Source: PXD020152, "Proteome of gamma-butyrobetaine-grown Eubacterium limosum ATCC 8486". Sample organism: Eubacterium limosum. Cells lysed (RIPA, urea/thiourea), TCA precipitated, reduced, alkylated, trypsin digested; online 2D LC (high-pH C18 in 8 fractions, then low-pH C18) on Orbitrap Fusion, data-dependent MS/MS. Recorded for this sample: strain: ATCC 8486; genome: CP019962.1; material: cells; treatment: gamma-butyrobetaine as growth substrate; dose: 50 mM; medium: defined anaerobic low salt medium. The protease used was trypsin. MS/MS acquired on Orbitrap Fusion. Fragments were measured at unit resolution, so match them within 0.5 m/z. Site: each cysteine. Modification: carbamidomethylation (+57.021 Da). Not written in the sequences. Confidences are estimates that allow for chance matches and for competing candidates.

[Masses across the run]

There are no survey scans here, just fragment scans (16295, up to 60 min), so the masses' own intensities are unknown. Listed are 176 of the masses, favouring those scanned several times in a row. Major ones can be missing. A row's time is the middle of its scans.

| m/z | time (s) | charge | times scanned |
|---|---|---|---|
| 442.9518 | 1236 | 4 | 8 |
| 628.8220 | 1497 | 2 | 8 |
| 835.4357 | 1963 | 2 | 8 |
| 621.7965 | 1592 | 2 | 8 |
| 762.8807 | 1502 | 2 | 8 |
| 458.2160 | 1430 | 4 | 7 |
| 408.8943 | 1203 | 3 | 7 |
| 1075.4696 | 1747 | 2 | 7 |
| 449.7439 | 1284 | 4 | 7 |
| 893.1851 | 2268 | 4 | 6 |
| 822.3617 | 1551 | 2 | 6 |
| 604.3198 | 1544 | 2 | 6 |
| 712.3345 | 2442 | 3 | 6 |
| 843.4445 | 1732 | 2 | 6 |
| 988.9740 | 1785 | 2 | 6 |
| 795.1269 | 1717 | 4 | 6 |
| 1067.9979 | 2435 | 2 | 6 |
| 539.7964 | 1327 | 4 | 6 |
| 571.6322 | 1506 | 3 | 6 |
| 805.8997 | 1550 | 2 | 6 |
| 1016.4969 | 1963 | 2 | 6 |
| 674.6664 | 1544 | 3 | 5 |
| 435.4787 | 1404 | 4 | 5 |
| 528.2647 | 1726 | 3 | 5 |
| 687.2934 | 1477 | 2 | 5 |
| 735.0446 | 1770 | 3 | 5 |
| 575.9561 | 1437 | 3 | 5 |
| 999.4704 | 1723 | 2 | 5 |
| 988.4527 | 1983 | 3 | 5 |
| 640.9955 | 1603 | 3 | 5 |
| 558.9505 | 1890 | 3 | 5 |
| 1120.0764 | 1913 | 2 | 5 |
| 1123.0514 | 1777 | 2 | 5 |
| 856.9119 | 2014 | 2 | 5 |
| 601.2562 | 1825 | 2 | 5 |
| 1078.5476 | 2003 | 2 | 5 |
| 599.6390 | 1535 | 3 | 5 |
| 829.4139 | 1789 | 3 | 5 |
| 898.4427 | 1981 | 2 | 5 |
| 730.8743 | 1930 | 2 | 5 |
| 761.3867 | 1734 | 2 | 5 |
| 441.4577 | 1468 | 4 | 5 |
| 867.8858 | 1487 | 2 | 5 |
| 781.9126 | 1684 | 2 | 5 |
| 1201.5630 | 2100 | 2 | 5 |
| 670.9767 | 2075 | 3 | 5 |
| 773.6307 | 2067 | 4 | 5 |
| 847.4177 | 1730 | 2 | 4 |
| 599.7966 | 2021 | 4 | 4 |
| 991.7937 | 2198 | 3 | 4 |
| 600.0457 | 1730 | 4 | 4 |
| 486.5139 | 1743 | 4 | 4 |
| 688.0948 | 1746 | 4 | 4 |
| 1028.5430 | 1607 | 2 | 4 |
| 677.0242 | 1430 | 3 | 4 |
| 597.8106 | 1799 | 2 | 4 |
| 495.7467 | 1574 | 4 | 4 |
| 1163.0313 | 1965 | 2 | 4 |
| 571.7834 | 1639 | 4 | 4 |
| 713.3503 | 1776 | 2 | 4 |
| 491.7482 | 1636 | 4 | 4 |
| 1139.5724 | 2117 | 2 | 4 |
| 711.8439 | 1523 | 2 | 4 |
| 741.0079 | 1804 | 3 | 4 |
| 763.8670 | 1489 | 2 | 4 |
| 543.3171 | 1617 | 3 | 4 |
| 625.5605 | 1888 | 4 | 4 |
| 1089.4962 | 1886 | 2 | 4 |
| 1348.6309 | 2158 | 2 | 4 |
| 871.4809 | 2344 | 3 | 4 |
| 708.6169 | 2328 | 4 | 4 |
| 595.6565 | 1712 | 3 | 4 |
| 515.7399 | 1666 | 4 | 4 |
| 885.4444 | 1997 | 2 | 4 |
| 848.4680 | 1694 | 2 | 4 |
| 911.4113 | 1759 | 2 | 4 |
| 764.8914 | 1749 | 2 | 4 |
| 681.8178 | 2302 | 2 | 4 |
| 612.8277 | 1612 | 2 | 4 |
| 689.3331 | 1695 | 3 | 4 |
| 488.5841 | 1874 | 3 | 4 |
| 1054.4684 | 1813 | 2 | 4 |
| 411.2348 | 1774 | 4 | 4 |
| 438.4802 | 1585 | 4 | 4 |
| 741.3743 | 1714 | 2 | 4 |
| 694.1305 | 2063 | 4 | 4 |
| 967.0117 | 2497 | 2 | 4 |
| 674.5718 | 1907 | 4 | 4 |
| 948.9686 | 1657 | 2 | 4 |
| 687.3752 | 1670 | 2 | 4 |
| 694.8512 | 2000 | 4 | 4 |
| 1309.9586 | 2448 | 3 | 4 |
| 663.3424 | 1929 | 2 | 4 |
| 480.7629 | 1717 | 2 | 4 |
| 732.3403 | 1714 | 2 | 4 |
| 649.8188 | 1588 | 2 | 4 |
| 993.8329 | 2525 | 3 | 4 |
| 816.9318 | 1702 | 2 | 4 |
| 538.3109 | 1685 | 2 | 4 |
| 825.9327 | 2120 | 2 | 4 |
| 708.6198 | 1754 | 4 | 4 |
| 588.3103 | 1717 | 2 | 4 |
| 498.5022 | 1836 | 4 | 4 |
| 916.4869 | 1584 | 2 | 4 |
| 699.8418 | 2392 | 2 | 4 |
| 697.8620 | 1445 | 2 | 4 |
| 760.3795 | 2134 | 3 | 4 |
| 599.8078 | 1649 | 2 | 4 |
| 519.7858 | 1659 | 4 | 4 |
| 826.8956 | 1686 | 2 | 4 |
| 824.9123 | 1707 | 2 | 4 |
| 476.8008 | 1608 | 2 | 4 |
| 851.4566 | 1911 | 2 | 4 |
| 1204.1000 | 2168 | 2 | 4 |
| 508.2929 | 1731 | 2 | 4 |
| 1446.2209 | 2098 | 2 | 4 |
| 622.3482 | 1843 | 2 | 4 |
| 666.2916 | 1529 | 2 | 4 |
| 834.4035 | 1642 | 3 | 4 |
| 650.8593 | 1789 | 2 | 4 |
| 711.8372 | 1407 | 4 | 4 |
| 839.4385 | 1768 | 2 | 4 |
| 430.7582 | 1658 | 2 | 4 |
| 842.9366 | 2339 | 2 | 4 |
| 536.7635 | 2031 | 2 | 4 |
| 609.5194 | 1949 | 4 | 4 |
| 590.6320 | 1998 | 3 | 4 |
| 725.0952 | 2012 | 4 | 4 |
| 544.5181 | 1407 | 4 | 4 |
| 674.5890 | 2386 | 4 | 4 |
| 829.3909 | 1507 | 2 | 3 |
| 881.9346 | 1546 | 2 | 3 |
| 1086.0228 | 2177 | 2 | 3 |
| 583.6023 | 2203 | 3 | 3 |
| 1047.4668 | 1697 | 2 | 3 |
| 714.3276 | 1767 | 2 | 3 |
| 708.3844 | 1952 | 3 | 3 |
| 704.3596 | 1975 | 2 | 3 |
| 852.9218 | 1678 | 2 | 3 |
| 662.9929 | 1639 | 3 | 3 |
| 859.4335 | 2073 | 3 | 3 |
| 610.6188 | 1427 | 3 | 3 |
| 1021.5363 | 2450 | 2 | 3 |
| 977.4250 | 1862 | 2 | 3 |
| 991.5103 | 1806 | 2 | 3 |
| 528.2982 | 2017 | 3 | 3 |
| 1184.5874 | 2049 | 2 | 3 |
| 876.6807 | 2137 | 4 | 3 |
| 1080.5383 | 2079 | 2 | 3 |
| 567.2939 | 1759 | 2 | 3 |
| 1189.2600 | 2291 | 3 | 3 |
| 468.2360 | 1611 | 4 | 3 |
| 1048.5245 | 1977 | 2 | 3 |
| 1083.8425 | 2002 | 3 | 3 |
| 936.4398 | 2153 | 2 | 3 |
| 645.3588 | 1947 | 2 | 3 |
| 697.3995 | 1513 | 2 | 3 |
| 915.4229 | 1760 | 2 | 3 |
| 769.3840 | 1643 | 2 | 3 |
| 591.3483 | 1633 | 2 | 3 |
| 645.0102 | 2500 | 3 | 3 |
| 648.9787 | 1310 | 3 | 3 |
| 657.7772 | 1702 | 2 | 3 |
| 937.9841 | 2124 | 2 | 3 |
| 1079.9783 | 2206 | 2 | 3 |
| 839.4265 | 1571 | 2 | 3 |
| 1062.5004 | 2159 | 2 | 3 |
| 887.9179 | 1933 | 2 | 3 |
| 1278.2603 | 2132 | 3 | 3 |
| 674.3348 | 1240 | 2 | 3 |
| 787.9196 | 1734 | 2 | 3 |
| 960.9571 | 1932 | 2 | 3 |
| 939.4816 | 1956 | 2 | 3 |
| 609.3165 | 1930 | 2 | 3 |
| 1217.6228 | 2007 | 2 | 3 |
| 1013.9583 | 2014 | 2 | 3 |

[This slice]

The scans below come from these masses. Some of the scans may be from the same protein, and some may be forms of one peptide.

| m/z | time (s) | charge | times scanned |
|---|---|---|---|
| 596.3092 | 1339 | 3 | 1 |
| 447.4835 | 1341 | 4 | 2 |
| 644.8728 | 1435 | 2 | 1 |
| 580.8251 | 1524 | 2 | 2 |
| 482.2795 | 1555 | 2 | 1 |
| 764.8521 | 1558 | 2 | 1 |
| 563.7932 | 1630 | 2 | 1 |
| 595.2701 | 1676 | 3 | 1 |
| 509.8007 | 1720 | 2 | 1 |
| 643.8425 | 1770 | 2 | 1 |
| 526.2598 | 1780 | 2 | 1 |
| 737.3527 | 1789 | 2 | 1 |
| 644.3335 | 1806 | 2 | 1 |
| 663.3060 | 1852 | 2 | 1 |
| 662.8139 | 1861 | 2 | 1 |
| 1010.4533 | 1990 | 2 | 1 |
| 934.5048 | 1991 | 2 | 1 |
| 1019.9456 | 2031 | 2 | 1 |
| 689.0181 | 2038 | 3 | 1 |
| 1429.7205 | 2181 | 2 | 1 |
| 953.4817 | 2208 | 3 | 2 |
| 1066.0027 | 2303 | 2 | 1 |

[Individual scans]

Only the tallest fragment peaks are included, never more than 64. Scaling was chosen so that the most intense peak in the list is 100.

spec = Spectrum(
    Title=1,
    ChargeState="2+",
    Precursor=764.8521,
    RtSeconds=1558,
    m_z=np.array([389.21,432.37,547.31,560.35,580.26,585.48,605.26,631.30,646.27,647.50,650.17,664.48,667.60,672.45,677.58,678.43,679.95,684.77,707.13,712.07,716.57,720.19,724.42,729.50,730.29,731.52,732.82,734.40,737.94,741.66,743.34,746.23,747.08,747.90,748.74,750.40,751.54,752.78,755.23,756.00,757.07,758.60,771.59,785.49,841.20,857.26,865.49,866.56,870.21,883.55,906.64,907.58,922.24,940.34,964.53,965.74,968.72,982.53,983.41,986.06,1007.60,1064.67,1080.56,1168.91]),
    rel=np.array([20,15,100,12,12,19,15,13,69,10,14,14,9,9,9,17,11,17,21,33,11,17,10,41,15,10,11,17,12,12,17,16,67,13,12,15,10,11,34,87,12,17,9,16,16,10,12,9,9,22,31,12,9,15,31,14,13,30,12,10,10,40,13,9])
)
Putative peptide: M[Oxidation]TDTGTFIVN[Deamidated]GAER
Match confidence: moderate, 80%
What each peak is:
y4	432.37
y5	547.31
b6-H2O	605.26
y6	646.27
prec-H2O++	756.00
b8-H2O	865.49
b8	883.55
y8	906.64
y8 isotope	907.58
b9-H2O	964.53
b9	982.53
b9 isotope	983.41
y9	1007.60
y10	1064.67
b10-NH3	1080.56

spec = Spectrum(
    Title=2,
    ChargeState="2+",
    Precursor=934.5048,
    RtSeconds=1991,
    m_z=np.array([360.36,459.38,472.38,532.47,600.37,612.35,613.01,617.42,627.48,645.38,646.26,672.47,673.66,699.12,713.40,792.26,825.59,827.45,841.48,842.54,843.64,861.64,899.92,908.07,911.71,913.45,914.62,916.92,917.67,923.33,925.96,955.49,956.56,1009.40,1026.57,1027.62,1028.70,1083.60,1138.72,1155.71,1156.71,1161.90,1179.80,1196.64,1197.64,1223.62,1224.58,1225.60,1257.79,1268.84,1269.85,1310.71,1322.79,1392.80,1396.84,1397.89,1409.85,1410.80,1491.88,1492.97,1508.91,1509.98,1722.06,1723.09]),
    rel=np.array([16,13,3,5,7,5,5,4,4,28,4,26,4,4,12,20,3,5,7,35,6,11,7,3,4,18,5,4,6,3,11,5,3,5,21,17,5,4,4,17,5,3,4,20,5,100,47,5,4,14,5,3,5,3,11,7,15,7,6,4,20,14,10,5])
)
Putative peptide: DVAWQIQNAGINVVNVK
Match confidence: very high, 99%
What each peak is:
y3	360.36
y4	459.38
b4	472.38
b5	600.37
y6	672.47
y6 isotope	673.66
y13++	699.12
b6	713.40
y14++	792.26
y8-NH3	825.59
y15++	827.45
b7	841.48
y8	842.54
y8 isotope	843.64
y9	913.45
y9 isotope	914.62
b8	955.49
b8 isotope	956.56
b9	1026.57
y10	1027.62
y10 isotope	1028.70
b10	1083.60
y11-NH3	1138.72
y11	1155.71
y11 isotope	1156.71
b11	1196.64
b11 isotope	1197.64
y12	1268.84
y12 isotope	1269.85
b12	1310.71
b13-NH3	1392.80
y13	1396.84
y13 isotope	1397.89
b13	1409.85
b13 isotope	1410.80
b14-NH3	1491.88
b14-NH3 isotope	1492.97
b14	1508.91
b14 isotope	1509.98
b16	1722.06
b16 isotope	1723.09

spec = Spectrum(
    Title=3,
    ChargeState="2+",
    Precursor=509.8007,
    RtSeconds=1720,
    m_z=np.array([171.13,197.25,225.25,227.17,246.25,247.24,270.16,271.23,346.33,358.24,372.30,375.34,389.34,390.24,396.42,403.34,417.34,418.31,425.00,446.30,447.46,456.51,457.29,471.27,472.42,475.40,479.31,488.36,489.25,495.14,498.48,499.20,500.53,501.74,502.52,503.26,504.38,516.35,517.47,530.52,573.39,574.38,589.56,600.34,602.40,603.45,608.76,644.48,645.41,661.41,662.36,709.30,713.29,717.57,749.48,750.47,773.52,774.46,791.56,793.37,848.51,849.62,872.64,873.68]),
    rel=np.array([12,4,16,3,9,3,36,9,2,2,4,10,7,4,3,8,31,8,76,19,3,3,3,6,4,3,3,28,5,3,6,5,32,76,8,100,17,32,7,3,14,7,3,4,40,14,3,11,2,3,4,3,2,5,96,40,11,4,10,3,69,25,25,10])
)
Putative peptide: GIVFVGAEVK
Match confidence: very high, 99%
What each peak is:
b2	171.13
y2	246.25
b3	270.16
y3-NH3	358.24
y3	375.34
a4	389.34
b4	417.34
b4 isotope	418.31
y8++	425.00
y4	446.30
y4 isotope	447.46
a5	488.36
prec-H2O++	500.53
y5	503.26
y5 isotope	504.38
b5	516.35
b5 isotope	517.47
b6	573.39
b6 isotope	574.38
y6	602.40
y6 isotope	603.45
b7	644.48
b7 isotope	645.41
y7	749.48
y7 isotope	750.47
b8	773.52
b8 isotope	774.46
y8	848.51
y8 isotope	849.62
b9	872.64
b9 isotope	873.68

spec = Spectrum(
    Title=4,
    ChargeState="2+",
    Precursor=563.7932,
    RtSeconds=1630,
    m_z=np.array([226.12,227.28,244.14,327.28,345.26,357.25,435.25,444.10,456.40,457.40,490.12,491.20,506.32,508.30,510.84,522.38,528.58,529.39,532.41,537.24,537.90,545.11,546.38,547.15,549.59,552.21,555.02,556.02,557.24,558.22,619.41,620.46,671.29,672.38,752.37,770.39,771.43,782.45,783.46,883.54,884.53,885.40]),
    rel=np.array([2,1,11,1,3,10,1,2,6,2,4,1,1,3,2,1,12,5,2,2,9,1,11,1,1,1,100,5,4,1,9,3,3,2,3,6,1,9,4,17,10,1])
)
Putative peptide: DQTYYVPLK
Match confidence: very high, 99%
What each peak is:
b2-H2O	226.12
b2	244.14
b3	345.26
y3	357.25
y4	456.40
y4 isotope	457.40
b4-H2O	490.12
b4	508.30
prec-H2O++	555.02
y5	619.41
y5 isotope	620.46
b5	671.29
b5 isotope	672.38
b6-H2O	752.37
b6	770.39
b6 isotope	771.43
y6	782.45
y6 isotope	783.46
y7	883.54
y7 isotope	884.53

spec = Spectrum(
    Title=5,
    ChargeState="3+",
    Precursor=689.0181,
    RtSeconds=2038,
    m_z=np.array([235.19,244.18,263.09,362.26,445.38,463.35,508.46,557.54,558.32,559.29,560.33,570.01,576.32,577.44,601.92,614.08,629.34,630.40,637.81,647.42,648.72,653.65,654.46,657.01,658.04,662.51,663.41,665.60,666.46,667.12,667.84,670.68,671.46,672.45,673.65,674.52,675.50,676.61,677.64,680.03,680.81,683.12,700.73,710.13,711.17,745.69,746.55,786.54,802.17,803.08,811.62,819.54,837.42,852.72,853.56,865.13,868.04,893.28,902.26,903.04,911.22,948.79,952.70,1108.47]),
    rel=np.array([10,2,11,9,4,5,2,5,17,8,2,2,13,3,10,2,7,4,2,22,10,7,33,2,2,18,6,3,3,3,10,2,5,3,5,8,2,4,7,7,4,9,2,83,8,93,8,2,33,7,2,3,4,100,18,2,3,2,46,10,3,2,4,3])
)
Putative peptide: DFVTLAPNRVDFMDISPK
Match confidence: very high, 99%
What each peak is:
a2	235.19
y2	244.18
b2	263.09
b3	362.26
b4	463.35
b5-H2O	558.32
y5	559.29
y5 isotope	560.33
b5	576.32
b5 isotope	577.44
y16+++	601.92
b6-H2O	629.34
b6-H2O isotope	630.40
b6	647.42
prec-H2O+++	683.12
y12++	710.13
y13++	745.69
y14++	802.17
y7	837.42
y15++	852.72
b15++	868.04
y16++	902.26

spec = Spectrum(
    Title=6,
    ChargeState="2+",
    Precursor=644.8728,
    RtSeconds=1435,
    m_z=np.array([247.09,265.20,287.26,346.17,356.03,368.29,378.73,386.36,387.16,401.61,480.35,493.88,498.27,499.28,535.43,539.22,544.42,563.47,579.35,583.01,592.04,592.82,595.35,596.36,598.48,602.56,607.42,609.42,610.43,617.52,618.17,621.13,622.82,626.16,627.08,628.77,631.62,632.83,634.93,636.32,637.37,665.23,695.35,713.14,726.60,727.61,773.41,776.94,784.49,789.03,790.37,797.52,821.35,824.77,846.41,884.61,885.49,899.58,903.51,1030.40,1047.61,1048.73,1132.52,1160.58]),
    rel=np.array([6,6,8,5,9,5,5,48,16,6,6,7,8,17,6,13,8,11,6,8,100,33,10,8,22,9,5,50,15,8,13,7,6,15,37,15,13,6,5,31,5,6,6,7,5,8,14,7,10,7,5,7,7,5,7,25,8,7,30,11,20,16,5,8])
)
Putative peptide: KLYSAQVIPNR
Match confidence: very high, 99%
What each peak is:
y3-H2O	368.29
y3	386.36
y4	499.28
a5	535.43
b5	563.47
y5	598.48
prec-H2O++	636.32
y6	726.60
b7-NH3	773.41
b7	790.37
y7	797.52
y8	884.61
y8 isotope	885.49
b8	903.51
y9	1047.61
y9 isotope	1048.73

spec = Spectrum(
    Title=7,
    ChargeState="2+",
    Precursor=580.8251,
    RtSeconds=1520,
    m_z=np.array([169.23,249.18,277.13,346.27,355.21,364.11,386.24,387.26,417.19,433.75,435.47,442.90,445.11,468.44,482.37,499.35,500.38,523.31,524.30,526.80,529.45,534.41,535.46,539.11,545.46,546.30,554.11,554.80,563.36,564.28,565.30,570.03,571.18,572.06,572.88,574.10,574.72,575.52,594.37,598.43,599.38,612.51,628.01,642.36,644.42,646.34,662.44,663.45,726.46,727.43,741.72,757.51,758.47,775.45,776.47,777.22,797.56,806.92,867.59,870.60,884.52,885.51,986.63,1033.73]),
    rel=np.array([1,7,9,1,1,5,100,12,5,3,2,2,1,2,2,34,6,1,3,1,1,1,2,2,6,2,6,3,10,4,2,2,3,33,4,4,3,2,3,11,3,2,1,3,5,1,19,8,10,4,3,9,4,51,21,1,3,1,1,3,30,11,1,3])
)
Relative to scan 6, the neutral mass is about 128.10 Da lighter. Recurring here: scan 6's y3, y4, y5, y6, y7 and y8. Moved by the same mass: that scan's b7 to 662.44 (b6 here), b8 to 775.45 (b7 here).
Putative peptide: LYSAQVIPNR
Match confidence: very high, 99%
What each peak is:
a2	249.18
b2	277.13
y3	386.24
y3 isotope	387.26
b4-H2O	417.19
y8++	442.90
y4-NH3	482.37
y4	499.35
y4 isotope	500.38
y9++	524.30
b5	563.36
b5 isotope	564.28
prec-H2O++	572.06
y5	598.43
y5 isotope	599.38
b6-H2O	644.42
b6	662.44
b6 isotope	663.45
y6	726.46
y6 isotope	727.43
b7-H2O	757.51
b7	775.45
b7 isotope	776.47
y7	797.56
y8	884.52
y8 isotope	885.51

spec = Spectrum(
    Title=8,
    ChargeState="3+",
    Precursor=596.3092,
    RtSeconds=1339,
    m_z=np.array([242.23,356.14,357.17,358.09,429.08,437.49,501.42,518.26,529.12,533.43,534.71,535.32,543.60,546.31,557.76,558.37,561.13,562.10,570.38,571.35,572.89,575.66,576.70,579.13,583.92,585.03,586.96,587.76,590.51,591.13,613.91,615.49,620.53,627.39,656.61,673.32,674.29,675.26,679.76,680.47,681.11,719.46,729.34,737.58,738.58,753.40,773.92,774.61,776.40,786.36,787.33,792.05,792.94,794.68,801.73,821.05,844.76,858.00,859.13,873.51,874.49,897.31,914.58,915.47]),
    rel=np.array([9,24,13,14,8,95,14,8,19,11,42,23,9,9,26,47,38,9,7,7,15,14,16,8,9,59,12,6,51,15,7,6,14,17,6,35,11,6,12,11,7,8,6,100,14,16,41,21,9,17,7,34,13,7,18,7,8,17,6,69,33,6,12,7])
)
Putative peptide: ANKDEDLKPGVNTMVR
Match confidence: very high, 99%
What each peak is:
y8++	437.49
y9++	501.42
b10++ or y14+++	534.71
y10++	557.76
prec-H2O+++	590.51
y11++	615.49
b6	673.32
b6 isotope	674.29
y12++	679.76
y6	719.46
y13++	737.58
y7	776.40
b7	786.36
b7 isotope	787.33
y14++	801.73
y8	873.51
y8 isotope	874.49
b8	914.58
b8 isotope	915.47

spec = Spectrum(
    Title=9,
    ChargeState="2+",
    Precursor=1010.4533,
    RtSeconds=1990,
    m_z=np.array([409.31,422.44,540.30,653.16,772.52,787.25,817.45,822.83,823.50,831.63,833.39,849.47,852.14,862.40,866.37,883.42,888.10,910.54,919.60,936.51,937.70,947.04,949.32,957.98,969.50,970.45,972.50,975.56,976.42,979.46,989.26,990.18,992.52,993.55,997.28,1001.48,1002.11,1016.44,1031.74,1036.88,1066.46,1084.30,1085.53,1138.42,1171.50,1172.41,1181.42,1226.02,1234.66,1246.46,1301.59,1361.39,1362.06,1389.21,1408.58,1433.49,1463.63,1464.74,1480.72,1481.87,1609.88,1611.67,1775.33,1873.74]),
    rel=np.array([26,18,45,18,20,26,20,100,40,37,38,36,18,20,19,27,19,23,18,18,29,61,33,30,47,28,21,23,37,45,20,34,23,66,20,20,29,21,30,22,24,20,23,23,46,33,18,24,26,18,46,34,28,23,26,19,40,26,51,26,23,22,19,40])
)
Putative peptide: GAWLEYESDSNDIMYVK
Match confidence: very high, 99%
What each peak is:
y3	409.31
y4	540.30
b7	849.47
b8	936.51
y8	969.50
y8 isotope	970.45
prec-H2O++	1001.48
y9-H2O	1066.46
b10	1138.42
y10	1171.50
y10 isotope	1172.41
y12	1463.63
y12 isotope	1464.74
b13	1480.72
b13 isotope	1481.87
b14	1611.67
b16	1873.74

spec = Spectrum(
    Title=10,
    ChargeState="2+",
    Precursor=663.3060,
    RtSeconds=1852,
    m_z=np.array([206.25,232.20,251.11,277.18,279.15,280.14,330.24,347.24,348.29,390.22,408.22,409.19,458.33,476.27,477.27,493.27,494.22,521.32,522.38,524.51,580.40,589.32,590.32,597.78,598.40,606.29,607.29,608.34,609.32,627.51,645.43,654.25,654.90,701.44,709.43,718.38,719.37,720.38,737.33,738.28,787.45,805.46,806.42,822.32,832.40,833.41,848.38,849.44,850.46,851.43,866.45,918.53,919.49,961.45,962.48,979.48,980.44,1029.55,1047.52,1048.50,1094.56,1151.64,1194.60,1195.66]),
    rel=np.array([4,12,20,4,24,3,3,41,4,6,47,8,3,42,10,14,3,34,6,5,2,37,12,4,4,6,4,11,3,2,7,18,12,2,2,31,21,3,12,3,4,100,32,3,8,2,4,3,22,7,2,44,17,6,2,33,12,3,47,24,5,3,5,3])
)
Putative peptide: MFEISELEN[Deamidated]GR
Match confidence: very high, 99%
What each peak is:
y2	232.20
a2	251.11
b2	279.15
y3-NH3	330.24
y3	347.24
b3-H2O	390.22
b3	408.22
b3 isotope	409.19
y4-H2O	458.33
y4	476.27
y4 isotope	477.27
a4	493.27
b4	521.32
b4 isotope	522.38
a5	580.40
y5	589.32
b5	608.34
b5 isotope	609.32
prec-H2O++	654.25
y6-NH3	701.44
a6	709.43
y6	718.38
b6	737.33
b6 isotope	738.28
y7-H2O	787.45
y7	805.46
y7 isotope	806.42
b7-H2O	832.40
b7-H2O isotope	833.41
b7	850.46
b7 isotope	851.43
y8	918.53
y8 isotope	919.49
b8-H2O	961.45
b8-H2O isotope	962.48
b8	979.48
b8 isotope	980.44
y9-H2O	1029.55
y9	1047.52
y9 isotope	1048.50
b9	1094.56
b10	1151.64
y10	1194.60
y10 isotope	1195.66

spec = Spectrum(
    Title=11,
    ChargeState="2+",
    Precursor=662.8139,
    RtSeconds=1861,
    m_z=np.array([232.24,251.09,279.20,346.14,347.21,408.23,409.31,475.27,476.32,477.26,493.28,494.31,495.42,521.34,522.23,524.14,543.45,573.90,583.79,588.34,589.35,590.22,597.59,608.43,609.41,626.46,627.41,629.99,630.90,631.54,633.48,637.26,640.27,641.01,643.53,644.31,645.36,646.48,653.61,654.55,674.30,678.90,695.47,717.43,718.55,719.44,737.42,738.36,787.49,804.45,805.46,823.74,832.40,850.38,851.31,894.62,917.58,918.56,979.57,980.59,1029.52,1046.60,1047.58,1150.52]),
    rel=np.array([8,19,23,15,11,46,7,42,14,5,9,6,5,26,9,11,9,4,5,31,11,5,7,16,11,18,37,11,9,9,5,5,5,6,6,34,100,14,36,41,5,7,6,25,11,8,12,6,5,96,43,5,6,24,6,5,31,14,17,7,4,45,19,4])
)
Compared with scan 10, the neutral mass is about 0.98 Da lighter. The peaks in common include scan 10's b2, b3, b4, b5, b6, b7, b8 and y2.
Putative peptide: MFEISELENGR
Match confidence: very high, 99%
What each peak is:
y2	232.24
a2	251.09
b2	279.20
y3	346.14
b3	408.23
b3 isotope	409.31
y4	475.27
y4 isotope	476.32
a4	493.28
b4	521.34
b4 isotope	522.23
y9++	524.14
y5	588.34
y5 isotope	589.35
y10++	597.59
b5	608.43
prec-H2O++	653.61
y6	717.43
y6 isotope	718.55
b6	737.42
b6 isotope	738.36
y7-NH3	787.49
y7	804.45
y7 isotope	805.46
b7-H2O	832.40
b7	850.38
b7 isotope	851.31
y8	917.58
y8 isotope	918.56
b8	979.57
b8 isotope	980.59
y9-NH3	1029.52
y9	1046.60
y9 isotope	1047.58
b10	1150.52

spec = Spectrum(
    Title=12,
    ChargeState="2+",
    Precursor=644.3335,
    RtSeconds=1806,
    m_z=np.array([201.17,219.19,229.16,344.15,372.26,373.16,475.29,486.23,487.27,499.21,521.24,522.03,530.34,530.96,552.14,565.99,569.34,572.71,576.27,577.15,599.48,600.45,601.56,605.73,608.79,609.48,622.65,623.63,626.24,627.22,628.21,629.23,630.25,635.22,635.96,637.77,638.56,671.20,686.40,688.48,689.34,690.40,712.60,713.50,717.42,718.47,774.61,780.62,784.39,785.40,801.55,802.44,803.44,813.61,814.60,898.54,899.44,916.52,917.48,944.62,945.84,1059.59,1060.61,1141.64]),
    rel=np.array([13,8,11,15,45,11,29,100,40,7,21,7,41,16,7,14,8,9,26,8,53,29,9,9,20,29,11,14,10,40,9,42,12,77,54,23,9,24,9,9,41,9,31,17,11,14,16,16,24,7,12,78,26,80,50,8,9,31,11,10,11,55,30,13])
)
Putative peptide: DLN[Deamidated]MTLINPQK
Match confidence: very high, 99%
What each peak is:
a2	201.17
b2	229.16
b3	344.15
y3	372.26
y3 isotope	373.16
b4	475.29
y4	486.23
y4 isotope	487.27
y9++	530.34
b5	576.27
b5 isotope	577.15
y5	599.48
prec-H2O++	635.22
b6	689.34
b6 isotope	690.40
y6	712.60
y6 isotope	713.50
b7-H2O	784.39
b7	802.44
b7 isotope	803.44
y7	813.61
y7 isotope	814.60
b8-H2O	898.54
b8-NH3	899.44
b8	916.52
b8 isotope	917.48
y8	944.62
y9	1059.59
y9 isotope	1060.61
b10	1141.64

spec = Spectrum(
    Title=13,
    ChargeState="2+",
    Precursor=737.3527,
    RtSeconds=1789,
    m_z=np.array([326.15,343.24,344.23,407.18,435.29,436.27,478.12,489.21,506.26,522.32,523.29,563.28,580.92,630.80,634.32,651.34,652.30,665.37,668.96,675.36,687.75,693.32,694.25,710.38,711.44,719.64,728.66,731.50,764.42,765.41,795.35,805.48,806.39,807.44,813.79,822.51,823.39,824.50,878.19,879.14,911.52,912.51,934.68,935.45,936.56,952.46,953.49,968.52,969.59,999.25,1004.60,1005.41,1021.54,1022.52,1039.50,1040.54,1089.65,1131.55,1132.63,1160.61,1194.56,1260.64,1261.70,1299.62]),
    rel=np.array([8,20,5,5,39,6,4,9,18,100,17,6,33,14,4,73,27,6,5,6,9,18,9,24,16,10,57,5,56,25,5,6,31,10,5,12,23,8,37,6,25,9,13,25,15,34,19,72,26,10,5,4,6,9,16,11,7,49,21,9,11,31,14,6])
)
Putative peptide: VNEYGFIESPYR
Match confidence: very high, 99%
What each peak is:
b3-NH3	326.15
b3	343.24
y3	435.29
y3 isotope	436.27
a4	478.12
b4-NH3	489.21
b4	506.26
y4	522.32
y4 isotope	523.29
b5	563.28
y10++	630.80
y5-NH3	634.32
y5	651.34
y5 isotope	652.30
b6-NH3	693.32
b6-NH3 isotope	694.25
b6	710.38
prec-H2O++	728.66
y6	764.42
y6 isotope	765.41
a7	795.35
b7-H2O	805.48
b7-NH3	806.39
b7-NH3 isotope	807.44
b7	823.39
b7 isotope	824.50
y7	911.52
y7 isotope	912.51
b8-NH3	935.45
b8-NH3 isotope	936.56
b8	952.46
b8 isotope	953.49
y8	968.52
y8 isotope	969.59
b9-H2O	1021.54
b9-NH3	1022.52
b9	1039.50
b9 isotope	1040.54
y9	1131.55
y9 isotope	1132.63
y10	1260.64
y10 isotope	1261.70
b11	1299.62

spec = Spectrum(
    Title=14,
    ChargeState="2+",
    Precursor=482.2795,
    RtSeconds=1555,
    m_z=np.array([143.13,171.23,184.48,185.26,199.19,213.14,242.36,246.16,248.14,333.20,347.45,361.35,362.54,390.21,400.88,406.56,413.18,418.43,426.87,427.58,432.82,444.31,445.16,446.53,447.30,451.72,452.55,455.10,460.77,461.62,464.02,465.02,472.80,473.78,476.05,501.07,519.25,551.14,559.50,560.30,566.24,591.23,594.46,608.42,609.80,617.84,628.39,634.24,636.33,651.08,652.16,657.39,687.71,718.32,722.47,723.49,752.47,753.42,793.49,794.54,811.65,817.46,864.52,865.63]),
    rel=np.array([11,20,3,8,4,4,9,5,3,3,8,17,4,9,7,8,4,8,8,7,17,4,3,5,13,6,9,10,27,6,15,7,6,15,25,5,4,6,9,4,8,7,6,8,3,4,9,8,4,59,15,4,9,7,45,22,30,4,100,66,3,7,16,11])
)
Putative peptide: VAAYEAIVK
Match confidence: very high, 99%
What each peak is:
a2	143.13
b2	171.23
b3	242.36
y2	246.16
y8++	432.82
y5	559.50
y6	722.47
y6 isotope	723.49
y7	793.49
y7 isotope	794.54
b8	817.46
y8	864.52
y8 isotope	865.63

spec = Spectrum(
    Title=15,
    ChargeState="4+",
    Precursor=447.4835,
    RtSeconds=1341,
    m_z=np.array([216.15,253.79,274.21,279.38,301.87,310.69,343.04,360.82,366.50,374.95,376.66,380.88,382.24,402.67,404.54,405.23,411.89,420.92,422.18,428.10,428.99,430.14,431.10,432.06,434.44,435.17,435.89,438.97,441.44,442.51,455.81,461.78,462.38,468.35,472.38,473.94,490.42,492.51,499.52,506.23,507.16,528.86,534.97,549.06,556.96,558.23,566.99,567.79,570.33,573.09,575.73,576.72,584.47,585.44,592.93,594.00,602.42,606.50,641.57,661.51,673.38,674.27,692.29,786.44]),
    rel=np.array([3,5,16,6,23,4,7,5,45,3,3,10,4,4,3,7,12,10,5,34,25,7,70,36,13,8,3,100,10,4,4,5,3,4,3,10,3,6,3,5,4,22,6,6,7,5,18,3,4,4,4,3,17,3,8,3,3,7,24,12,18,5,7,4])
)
Putative peptide: ANKDEDLKPGVNTMVR
Match confidence: very high, 99%
What each peak is:
y2	274.21
y3	405.23
b12+++	428.10
b5	558.23
b11++	584.47
b12++	641.57
b6	673.38
b6 isotope	674.27
b7	786.44

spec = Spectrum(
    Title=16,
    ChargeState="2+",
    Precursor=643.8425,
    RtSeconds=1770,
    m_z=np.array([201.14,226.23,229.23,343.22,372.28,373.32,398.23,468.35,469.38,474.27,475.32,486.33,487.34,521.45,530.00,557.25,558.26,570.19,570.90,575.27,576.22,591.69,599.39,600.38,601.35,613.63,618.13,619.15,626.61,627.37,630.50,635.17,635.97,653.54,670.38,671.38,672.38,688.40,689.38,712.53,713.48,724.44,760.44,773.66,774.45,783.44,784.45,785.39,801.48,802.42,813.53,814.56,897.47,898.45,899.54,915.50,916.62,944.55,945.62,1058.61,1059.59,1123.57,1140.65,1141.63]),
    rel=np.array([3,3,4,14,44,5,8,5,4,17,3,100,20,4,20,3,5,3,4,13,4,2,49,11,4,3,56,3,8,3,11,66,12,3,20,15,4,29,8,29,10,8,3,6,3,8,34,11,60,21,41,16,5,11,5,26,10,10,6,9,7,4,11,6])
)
Compared with scan 12, the neutral mass is about 0.98 Da lighter. Shared peaks include that scan's b2, y3, y4, y5, y6, y7, y8 and y9++.
Putative peptide: DLNMTLINPQK
Match confidence: very high, 99%
What each peak is:
a2	201.14
b2	229.23
b3	343.22
y3	372.28
y3 isotope	373.32
y4-H2O	468.35
b4	474.27
b4 isotope	475.32
y4	486.33
y4 isotope	487.34
y9++	530.00
b5-H2O	557.25
b5-NH3	558.26
b5	575.27
b5 isotope	576.22
y5	599.39
y5 isotope	600.38
prec-H2O++	635.17
b6-H2O	670.38
b6	688.40
b6 isotope	689.38
y6	712.53
y6 isotope	713.48
b7-H2O	783.44
b7-NH3	784.45
b7-NH3 isotope	785.39
b7	801.48
b7 isotope	802.42
y7	813.53
y7 isotope	814.56
b8-H2O	897.47
b8-NH3	898.45
b8-NH3 isotope	899.54
b8	915.50
b8 isotope	916.62
y8	944.55
y8 isotope	945.62
y9	1058.61
y9 isotope	1059.59
b10-NH3	1123.57
b10	1140.65
b10 isotope	1141.63

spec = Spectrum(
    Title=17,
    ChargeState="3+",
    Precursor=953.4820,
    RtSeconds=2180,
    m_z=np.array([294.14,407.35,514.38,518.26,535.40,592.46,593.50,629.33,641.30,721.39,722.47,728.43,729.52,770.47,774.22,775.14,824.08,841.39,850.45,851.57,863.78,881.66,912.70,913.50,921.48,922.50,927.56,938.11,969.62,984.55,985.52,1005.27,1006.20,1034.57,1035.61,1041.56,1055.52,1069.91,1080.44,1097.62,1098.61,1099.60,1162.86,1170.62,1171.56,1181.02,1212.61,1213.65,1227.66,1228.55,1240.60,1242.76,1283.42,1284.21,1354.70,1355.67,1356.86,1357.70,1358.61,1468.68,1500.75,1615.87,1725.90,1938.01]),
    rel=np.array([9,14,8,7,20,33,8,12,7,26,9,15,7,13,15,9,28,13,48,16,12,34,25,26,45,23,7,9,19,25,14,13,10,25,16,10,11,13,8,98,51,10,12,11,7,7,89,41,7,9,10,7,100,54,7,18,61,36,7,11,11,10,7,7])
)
Putative peptide: ITGQVAAEDVIDPETGEVLAEEGQIFK
Match confidence: very high, 99%
What each peak is:
y2	294.14
y3	407.35
y4	535.40
y5	592.46
y5 isotope	593.50
b7	641.30
y6	721.39
y6 isotope	722.47
b8	770.47
y15++	824.08
y7	850.45
y7 isotope	851.57
b17++	863.78
y16++	881.66
y8	921.48
y8 isotope	922.50
y17++	938.11
b19++	969.62
b10	984.55
b10 isotope	985.52
b20++	1005.27
y9	1034.57
y9 isotope	1035.61
b21++	1069.91
b11-NH3	1080.44
b11	1097.62
b11 isotope	1098.61
b23++	1162.86
y22++	1181.02
b12	1212.61
b12 isotope	1213.65
b25++	1283.42
b26++	1356.86
b17	1725.90
b19	1938.01

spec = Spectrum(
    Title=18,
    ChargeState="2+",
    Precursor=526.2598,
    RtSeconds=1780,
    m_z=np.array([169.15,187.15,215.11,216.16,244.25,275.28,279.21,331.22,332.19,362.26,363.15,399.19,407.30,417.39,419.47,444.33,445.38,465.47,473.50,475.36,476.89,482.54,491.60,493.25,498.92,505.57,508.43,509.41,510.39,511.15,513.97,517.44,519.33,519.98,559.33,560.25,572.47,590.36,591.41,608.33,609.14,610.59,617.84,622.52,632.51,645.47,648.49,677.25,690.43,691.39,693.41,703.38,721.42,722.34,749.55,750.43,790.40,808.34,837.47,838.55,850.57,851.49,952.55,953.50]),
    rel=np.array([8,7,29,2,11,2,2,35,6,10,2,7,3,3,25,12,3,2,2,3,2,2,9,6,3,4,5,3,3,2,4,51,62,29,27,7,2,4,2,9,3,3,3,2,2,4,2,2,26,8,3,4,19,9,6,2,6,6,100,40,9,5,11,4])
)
Relative to scan 5, this peptide measures about 1013.53 Da lighter. Shared peaks include scan 5's y2, y5 and y7.
Putative peptide: VDFMDISPK
Match confidence: very high, 99%
What each peak is:
a2	187.15
b2	215.11
y2	244.25
y3	331.22
b3	362.26
b3 isotope	363.15
y7++	419.47
y4	444.33
y4 isotope	445.38
b4-H2O	475.36
y8++	476.89
b4	493.25
prec-H2O++	517.44
y5	559.33
y5 isotope	560.25
b5-H2O	590.36
b5	608.33
b5 isotope	609.14
y6	690.43
y6 isotope	691.39
a6	693.41
b6-H2O	703.38
b6	721.42
b6 isotope	722.34
b7-H2O	790.40
b7	808.34
y7	837.47
y7 isotope	838.55
y8	952.55
y8 isotope	953.50

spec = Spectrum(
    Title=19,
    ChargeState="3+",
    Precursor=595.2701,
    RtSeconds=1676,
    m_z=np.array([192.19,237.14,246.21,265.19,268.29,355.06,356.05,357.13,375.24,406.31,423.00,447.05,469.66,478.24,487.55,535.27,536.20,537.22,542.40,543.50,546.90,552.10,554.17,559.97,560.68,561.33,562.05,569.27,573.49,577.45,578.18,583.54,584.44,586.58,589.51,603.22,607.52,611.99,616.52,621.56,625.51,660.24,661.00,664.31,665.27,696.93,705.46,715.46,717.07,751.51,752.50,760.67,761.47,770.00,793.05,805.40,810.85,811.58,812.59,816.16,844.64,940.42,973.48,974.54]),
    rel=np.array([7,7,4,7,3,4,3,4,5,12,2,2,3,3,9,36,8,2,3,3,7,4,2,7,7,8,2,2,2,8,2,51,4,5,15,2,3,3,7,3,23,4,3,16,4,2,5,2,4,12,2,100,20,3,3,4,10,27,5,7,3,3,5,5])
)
Putative peptide: YTSIHIEEFECEAR
Match confidence: very high, 99%
What each peak is:
a2	237.14
y2	246.21
b2	265.19
y3	375.24
y6++	406.31
b8++	487.55
y4	535.27
y4 isotope	536.20
prec-H2O+++	589.51
b10++	625.51
y5	664.31
y5 isotope	665.27
b11++	705.46
b6	715.46
y12-H2O++	751.51
y12++	760.67
b12++	770.00
b13++	805.40
y13++	810.85
y7	940.42
b8	973.48

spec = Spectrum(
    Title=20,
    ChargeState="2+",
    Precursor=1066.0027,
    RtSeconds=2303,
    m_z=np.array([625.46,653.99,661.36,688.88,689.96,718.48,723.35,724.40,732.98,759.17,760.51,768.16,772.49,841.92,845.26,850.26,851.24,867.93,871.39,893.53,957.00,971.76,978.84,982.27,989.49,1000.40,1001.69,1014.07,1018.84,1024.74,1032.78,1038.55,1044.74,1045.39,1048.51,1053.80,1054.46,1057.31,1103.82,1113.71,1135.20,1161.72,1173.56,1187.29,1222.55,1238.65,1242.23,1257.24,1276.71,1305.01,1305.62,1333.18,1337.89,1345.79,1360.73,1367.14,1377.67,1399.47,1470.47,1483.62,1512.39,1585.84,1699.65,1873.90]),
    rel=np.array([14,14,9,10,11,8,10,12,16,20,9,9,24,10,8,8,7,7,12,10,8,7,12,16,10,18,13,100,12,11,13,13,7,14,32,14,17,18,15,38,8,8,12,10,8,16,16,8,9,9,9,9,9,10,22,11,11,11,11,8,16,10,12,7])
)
Putative peptide: AFGLGSNEEILEVFGDDYR
Match confidence: high, 90%
What each peak is:
y5	625.46
y6	772.49
b10-NH3	1001.69
prec-H2O++	1057.31
y9	1113.71

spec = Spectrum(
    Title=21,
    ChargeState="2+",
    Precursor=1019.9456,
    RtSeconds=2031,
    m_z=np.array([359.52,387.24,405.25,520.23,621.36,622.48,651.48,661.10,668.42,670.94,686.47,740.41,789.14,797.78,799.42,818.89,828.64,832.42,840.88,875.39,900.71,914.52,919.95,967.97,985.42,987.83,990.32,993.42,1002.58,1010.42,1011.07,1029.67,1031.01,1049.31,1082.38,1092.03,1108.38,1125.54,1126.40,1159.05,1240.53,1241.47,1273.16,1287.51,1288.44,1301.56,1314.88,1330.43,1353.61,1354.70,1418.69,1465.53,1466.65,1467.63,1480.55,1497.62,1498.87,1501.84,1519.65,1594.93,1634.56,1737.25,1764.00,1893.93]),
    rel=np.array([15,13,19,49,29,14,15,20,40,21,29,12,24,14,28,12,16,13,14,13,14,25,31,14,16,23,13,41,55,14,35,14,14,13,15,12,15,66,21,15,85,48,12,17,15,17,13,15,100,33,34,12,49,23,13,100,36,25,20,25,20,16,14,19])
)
Putative peptide: EALMQILDDEEMTDEEK
Match confidence: very high, 99%
What each peak is:
y3-H2O	387.24
y3	405.25
y4	520.23
y5	621.36
y5 isotope	622.48
b6-H2O	668.42
b6	686.47
b7	799.42
b8	914.52
y15++	919.95
y8-NH3	993.42
y8	1010.42
prec-H2O++	1011.07
b9	1029.67
y9-NH3	1108.38
y9	1125.54
y9 isotope	1126.40
y10	1240.53
y10 isotope	1241.47
b11	1287.51
b11 isotope	1288.44
y11	1353.61
y11 isotope	1354.70
b12	1418.69
y12	1466.65
y12 isotope	1467.63
b13	1519.65

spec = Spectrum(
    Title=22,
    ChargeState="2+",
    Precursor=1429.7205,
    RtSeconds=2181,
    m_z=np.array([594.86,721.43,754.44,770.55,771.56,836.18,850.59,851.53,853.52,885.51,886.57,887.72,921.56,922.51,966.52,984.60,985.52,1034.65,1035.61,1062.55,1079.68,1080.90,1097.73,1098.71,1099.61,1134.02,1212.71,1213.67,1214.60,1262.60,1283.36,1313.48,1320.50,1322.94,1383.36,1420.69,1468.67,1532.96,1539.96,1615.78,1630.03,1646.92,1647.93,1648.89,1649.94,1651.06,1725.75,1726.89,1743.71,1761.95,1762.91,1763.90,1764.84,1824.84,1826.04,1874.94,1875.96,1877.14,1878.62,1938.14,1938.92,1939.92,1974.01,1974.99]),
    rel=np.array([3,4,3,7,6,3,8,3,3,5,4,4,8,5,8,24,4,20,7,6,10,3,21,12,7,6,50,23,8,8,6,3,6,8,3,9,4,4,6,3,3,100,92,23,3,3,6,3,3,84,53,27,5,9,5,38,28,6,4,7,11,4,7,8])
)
The same neutral mass as scan 17, at another charge and at about the same time. Shared peaks include scan 17's b10, b11, b12, b19, y6, y7, y8 and y9.
Putative peptide: ITGQVAAEDVIDPETGEVLAEEGQIFK
Match confidence: very high, 99%
What each peak is:
y6	721.43
b8	770.55
y7	850.59
y7 isotope	851.53
b9	885.51
b9 isotope	886.57
y8	921.56
y8 isotope	922.51
b10-H2O	966.52
b10	984.60
b10 isotope	985.52
y9	1034.65
y9 isotope	1035.61
b11-H2O	1079.68
b11	1097.73
b11 isotope	1098.71
b12	1212.71
b12 isotope	1213.67
y11	1262.60
y25++	1322.94
b15	1539.96
y15	1646.92
y15 isotope	1647.93
y16	1761.95
y16 isotope	1762.91
b18	1824.84
b18 isotope	1826.04
y17	1874.94
y17 isotope	1875.96
b19	1938.14
y18	1974.01
y18 isotope	1974.99

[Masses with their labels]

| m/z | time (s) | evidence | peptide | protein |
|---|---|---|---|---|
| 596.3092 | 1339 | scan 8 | ANKDEDLKPGVNTMVR | rpoB |
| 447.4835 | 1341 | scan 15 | ANKDEDLKPGVNTMVR | rpoB |
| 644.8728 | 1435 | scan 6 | KLYSAQVIPNR | rpoB |
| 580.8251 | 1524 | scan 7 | LYSAQVIPNR | rpoB |
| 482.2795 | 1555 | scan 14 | VAAYEAIVK | rpoB |
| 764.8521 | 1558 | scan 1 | M[Oxidation]TDTGTFIVN[Deamidated]GAER (uncertain) | rpoB, if the peptide is right |
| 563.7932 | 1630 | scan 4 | DQTYYVPLK | rpoB |
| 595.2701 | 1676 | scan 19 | YTSIHIEEFECEAR | rpoB |
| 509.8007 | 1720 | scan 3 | GIVFVGAEVK | rpoB |
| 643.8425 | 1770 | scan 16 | DLNMTLINPQK | Anti-sigma factor antagonist (A0AAC9QUH5) |
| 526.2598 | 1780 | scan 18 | VDFMDISPK | rpoB |
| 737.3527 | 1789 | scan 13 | VNEYGFIESPYR | rpoB |
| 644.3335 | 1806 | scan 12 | DLN[Deamidated]MTLINPQK | Anti-sigma factor antagonist (A0AAC9QUH5) |
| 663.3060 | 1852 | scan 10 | MFEISELEN[Deamidated]GR | Anti-sigma factor antagonist (A0AAC9QUH5) |
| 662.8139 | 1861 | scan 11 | MFEISELENGR | Anti-sigma factor antagonist (A0AAC9QUH5) |
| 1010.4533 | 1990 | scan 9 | GAWLEYESDSNDIMYVK | rpoB |
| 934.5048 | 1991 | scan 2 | DVAWQIQNAGINVVNVK | rpoB |
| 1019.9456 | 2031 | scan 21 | EALMQILDDEEMTDEEK | rpoB |
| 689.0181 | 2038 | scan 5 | DFVTLAPNRVDFMDISPK | rpoB |
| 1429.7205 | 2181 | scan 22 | ITGQVAAEDVIDPETGEVLAEEGQIFK | rpoB |
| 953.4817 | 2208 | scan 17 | ITGQVAAEDVIDPETGEVLAEEGQIFK | rpoB |
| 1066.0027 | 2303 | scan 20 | AFGLGSNEEILEVFGDDYR | rpoB |

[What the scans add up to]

- Scans 2, 3, 4, 5, 6, 7, 8, 9, 13, 14, 15, 17, 18, 19, 20, 21 and 22: 15 peptides of DNA-directed RNA polymerase subunit beta (rpoB, A0AAC9W5P9). These scans cover residues 84-92, 155-182, 197-215, 287-313, 315-331, 372-388, 565-576, 627-644, 808-821, 849-858, 917-932 and 1129-1137 of its 1227 residues. Scan 1 may belong here too.
- Scans 10, 11, 12 and 16: 2 peptides of Anti-sigma factor antagonist (B2M23_11780, A0AAC9QUH5). These scans cover residues 1-11 and 72-82 of its 103 residues.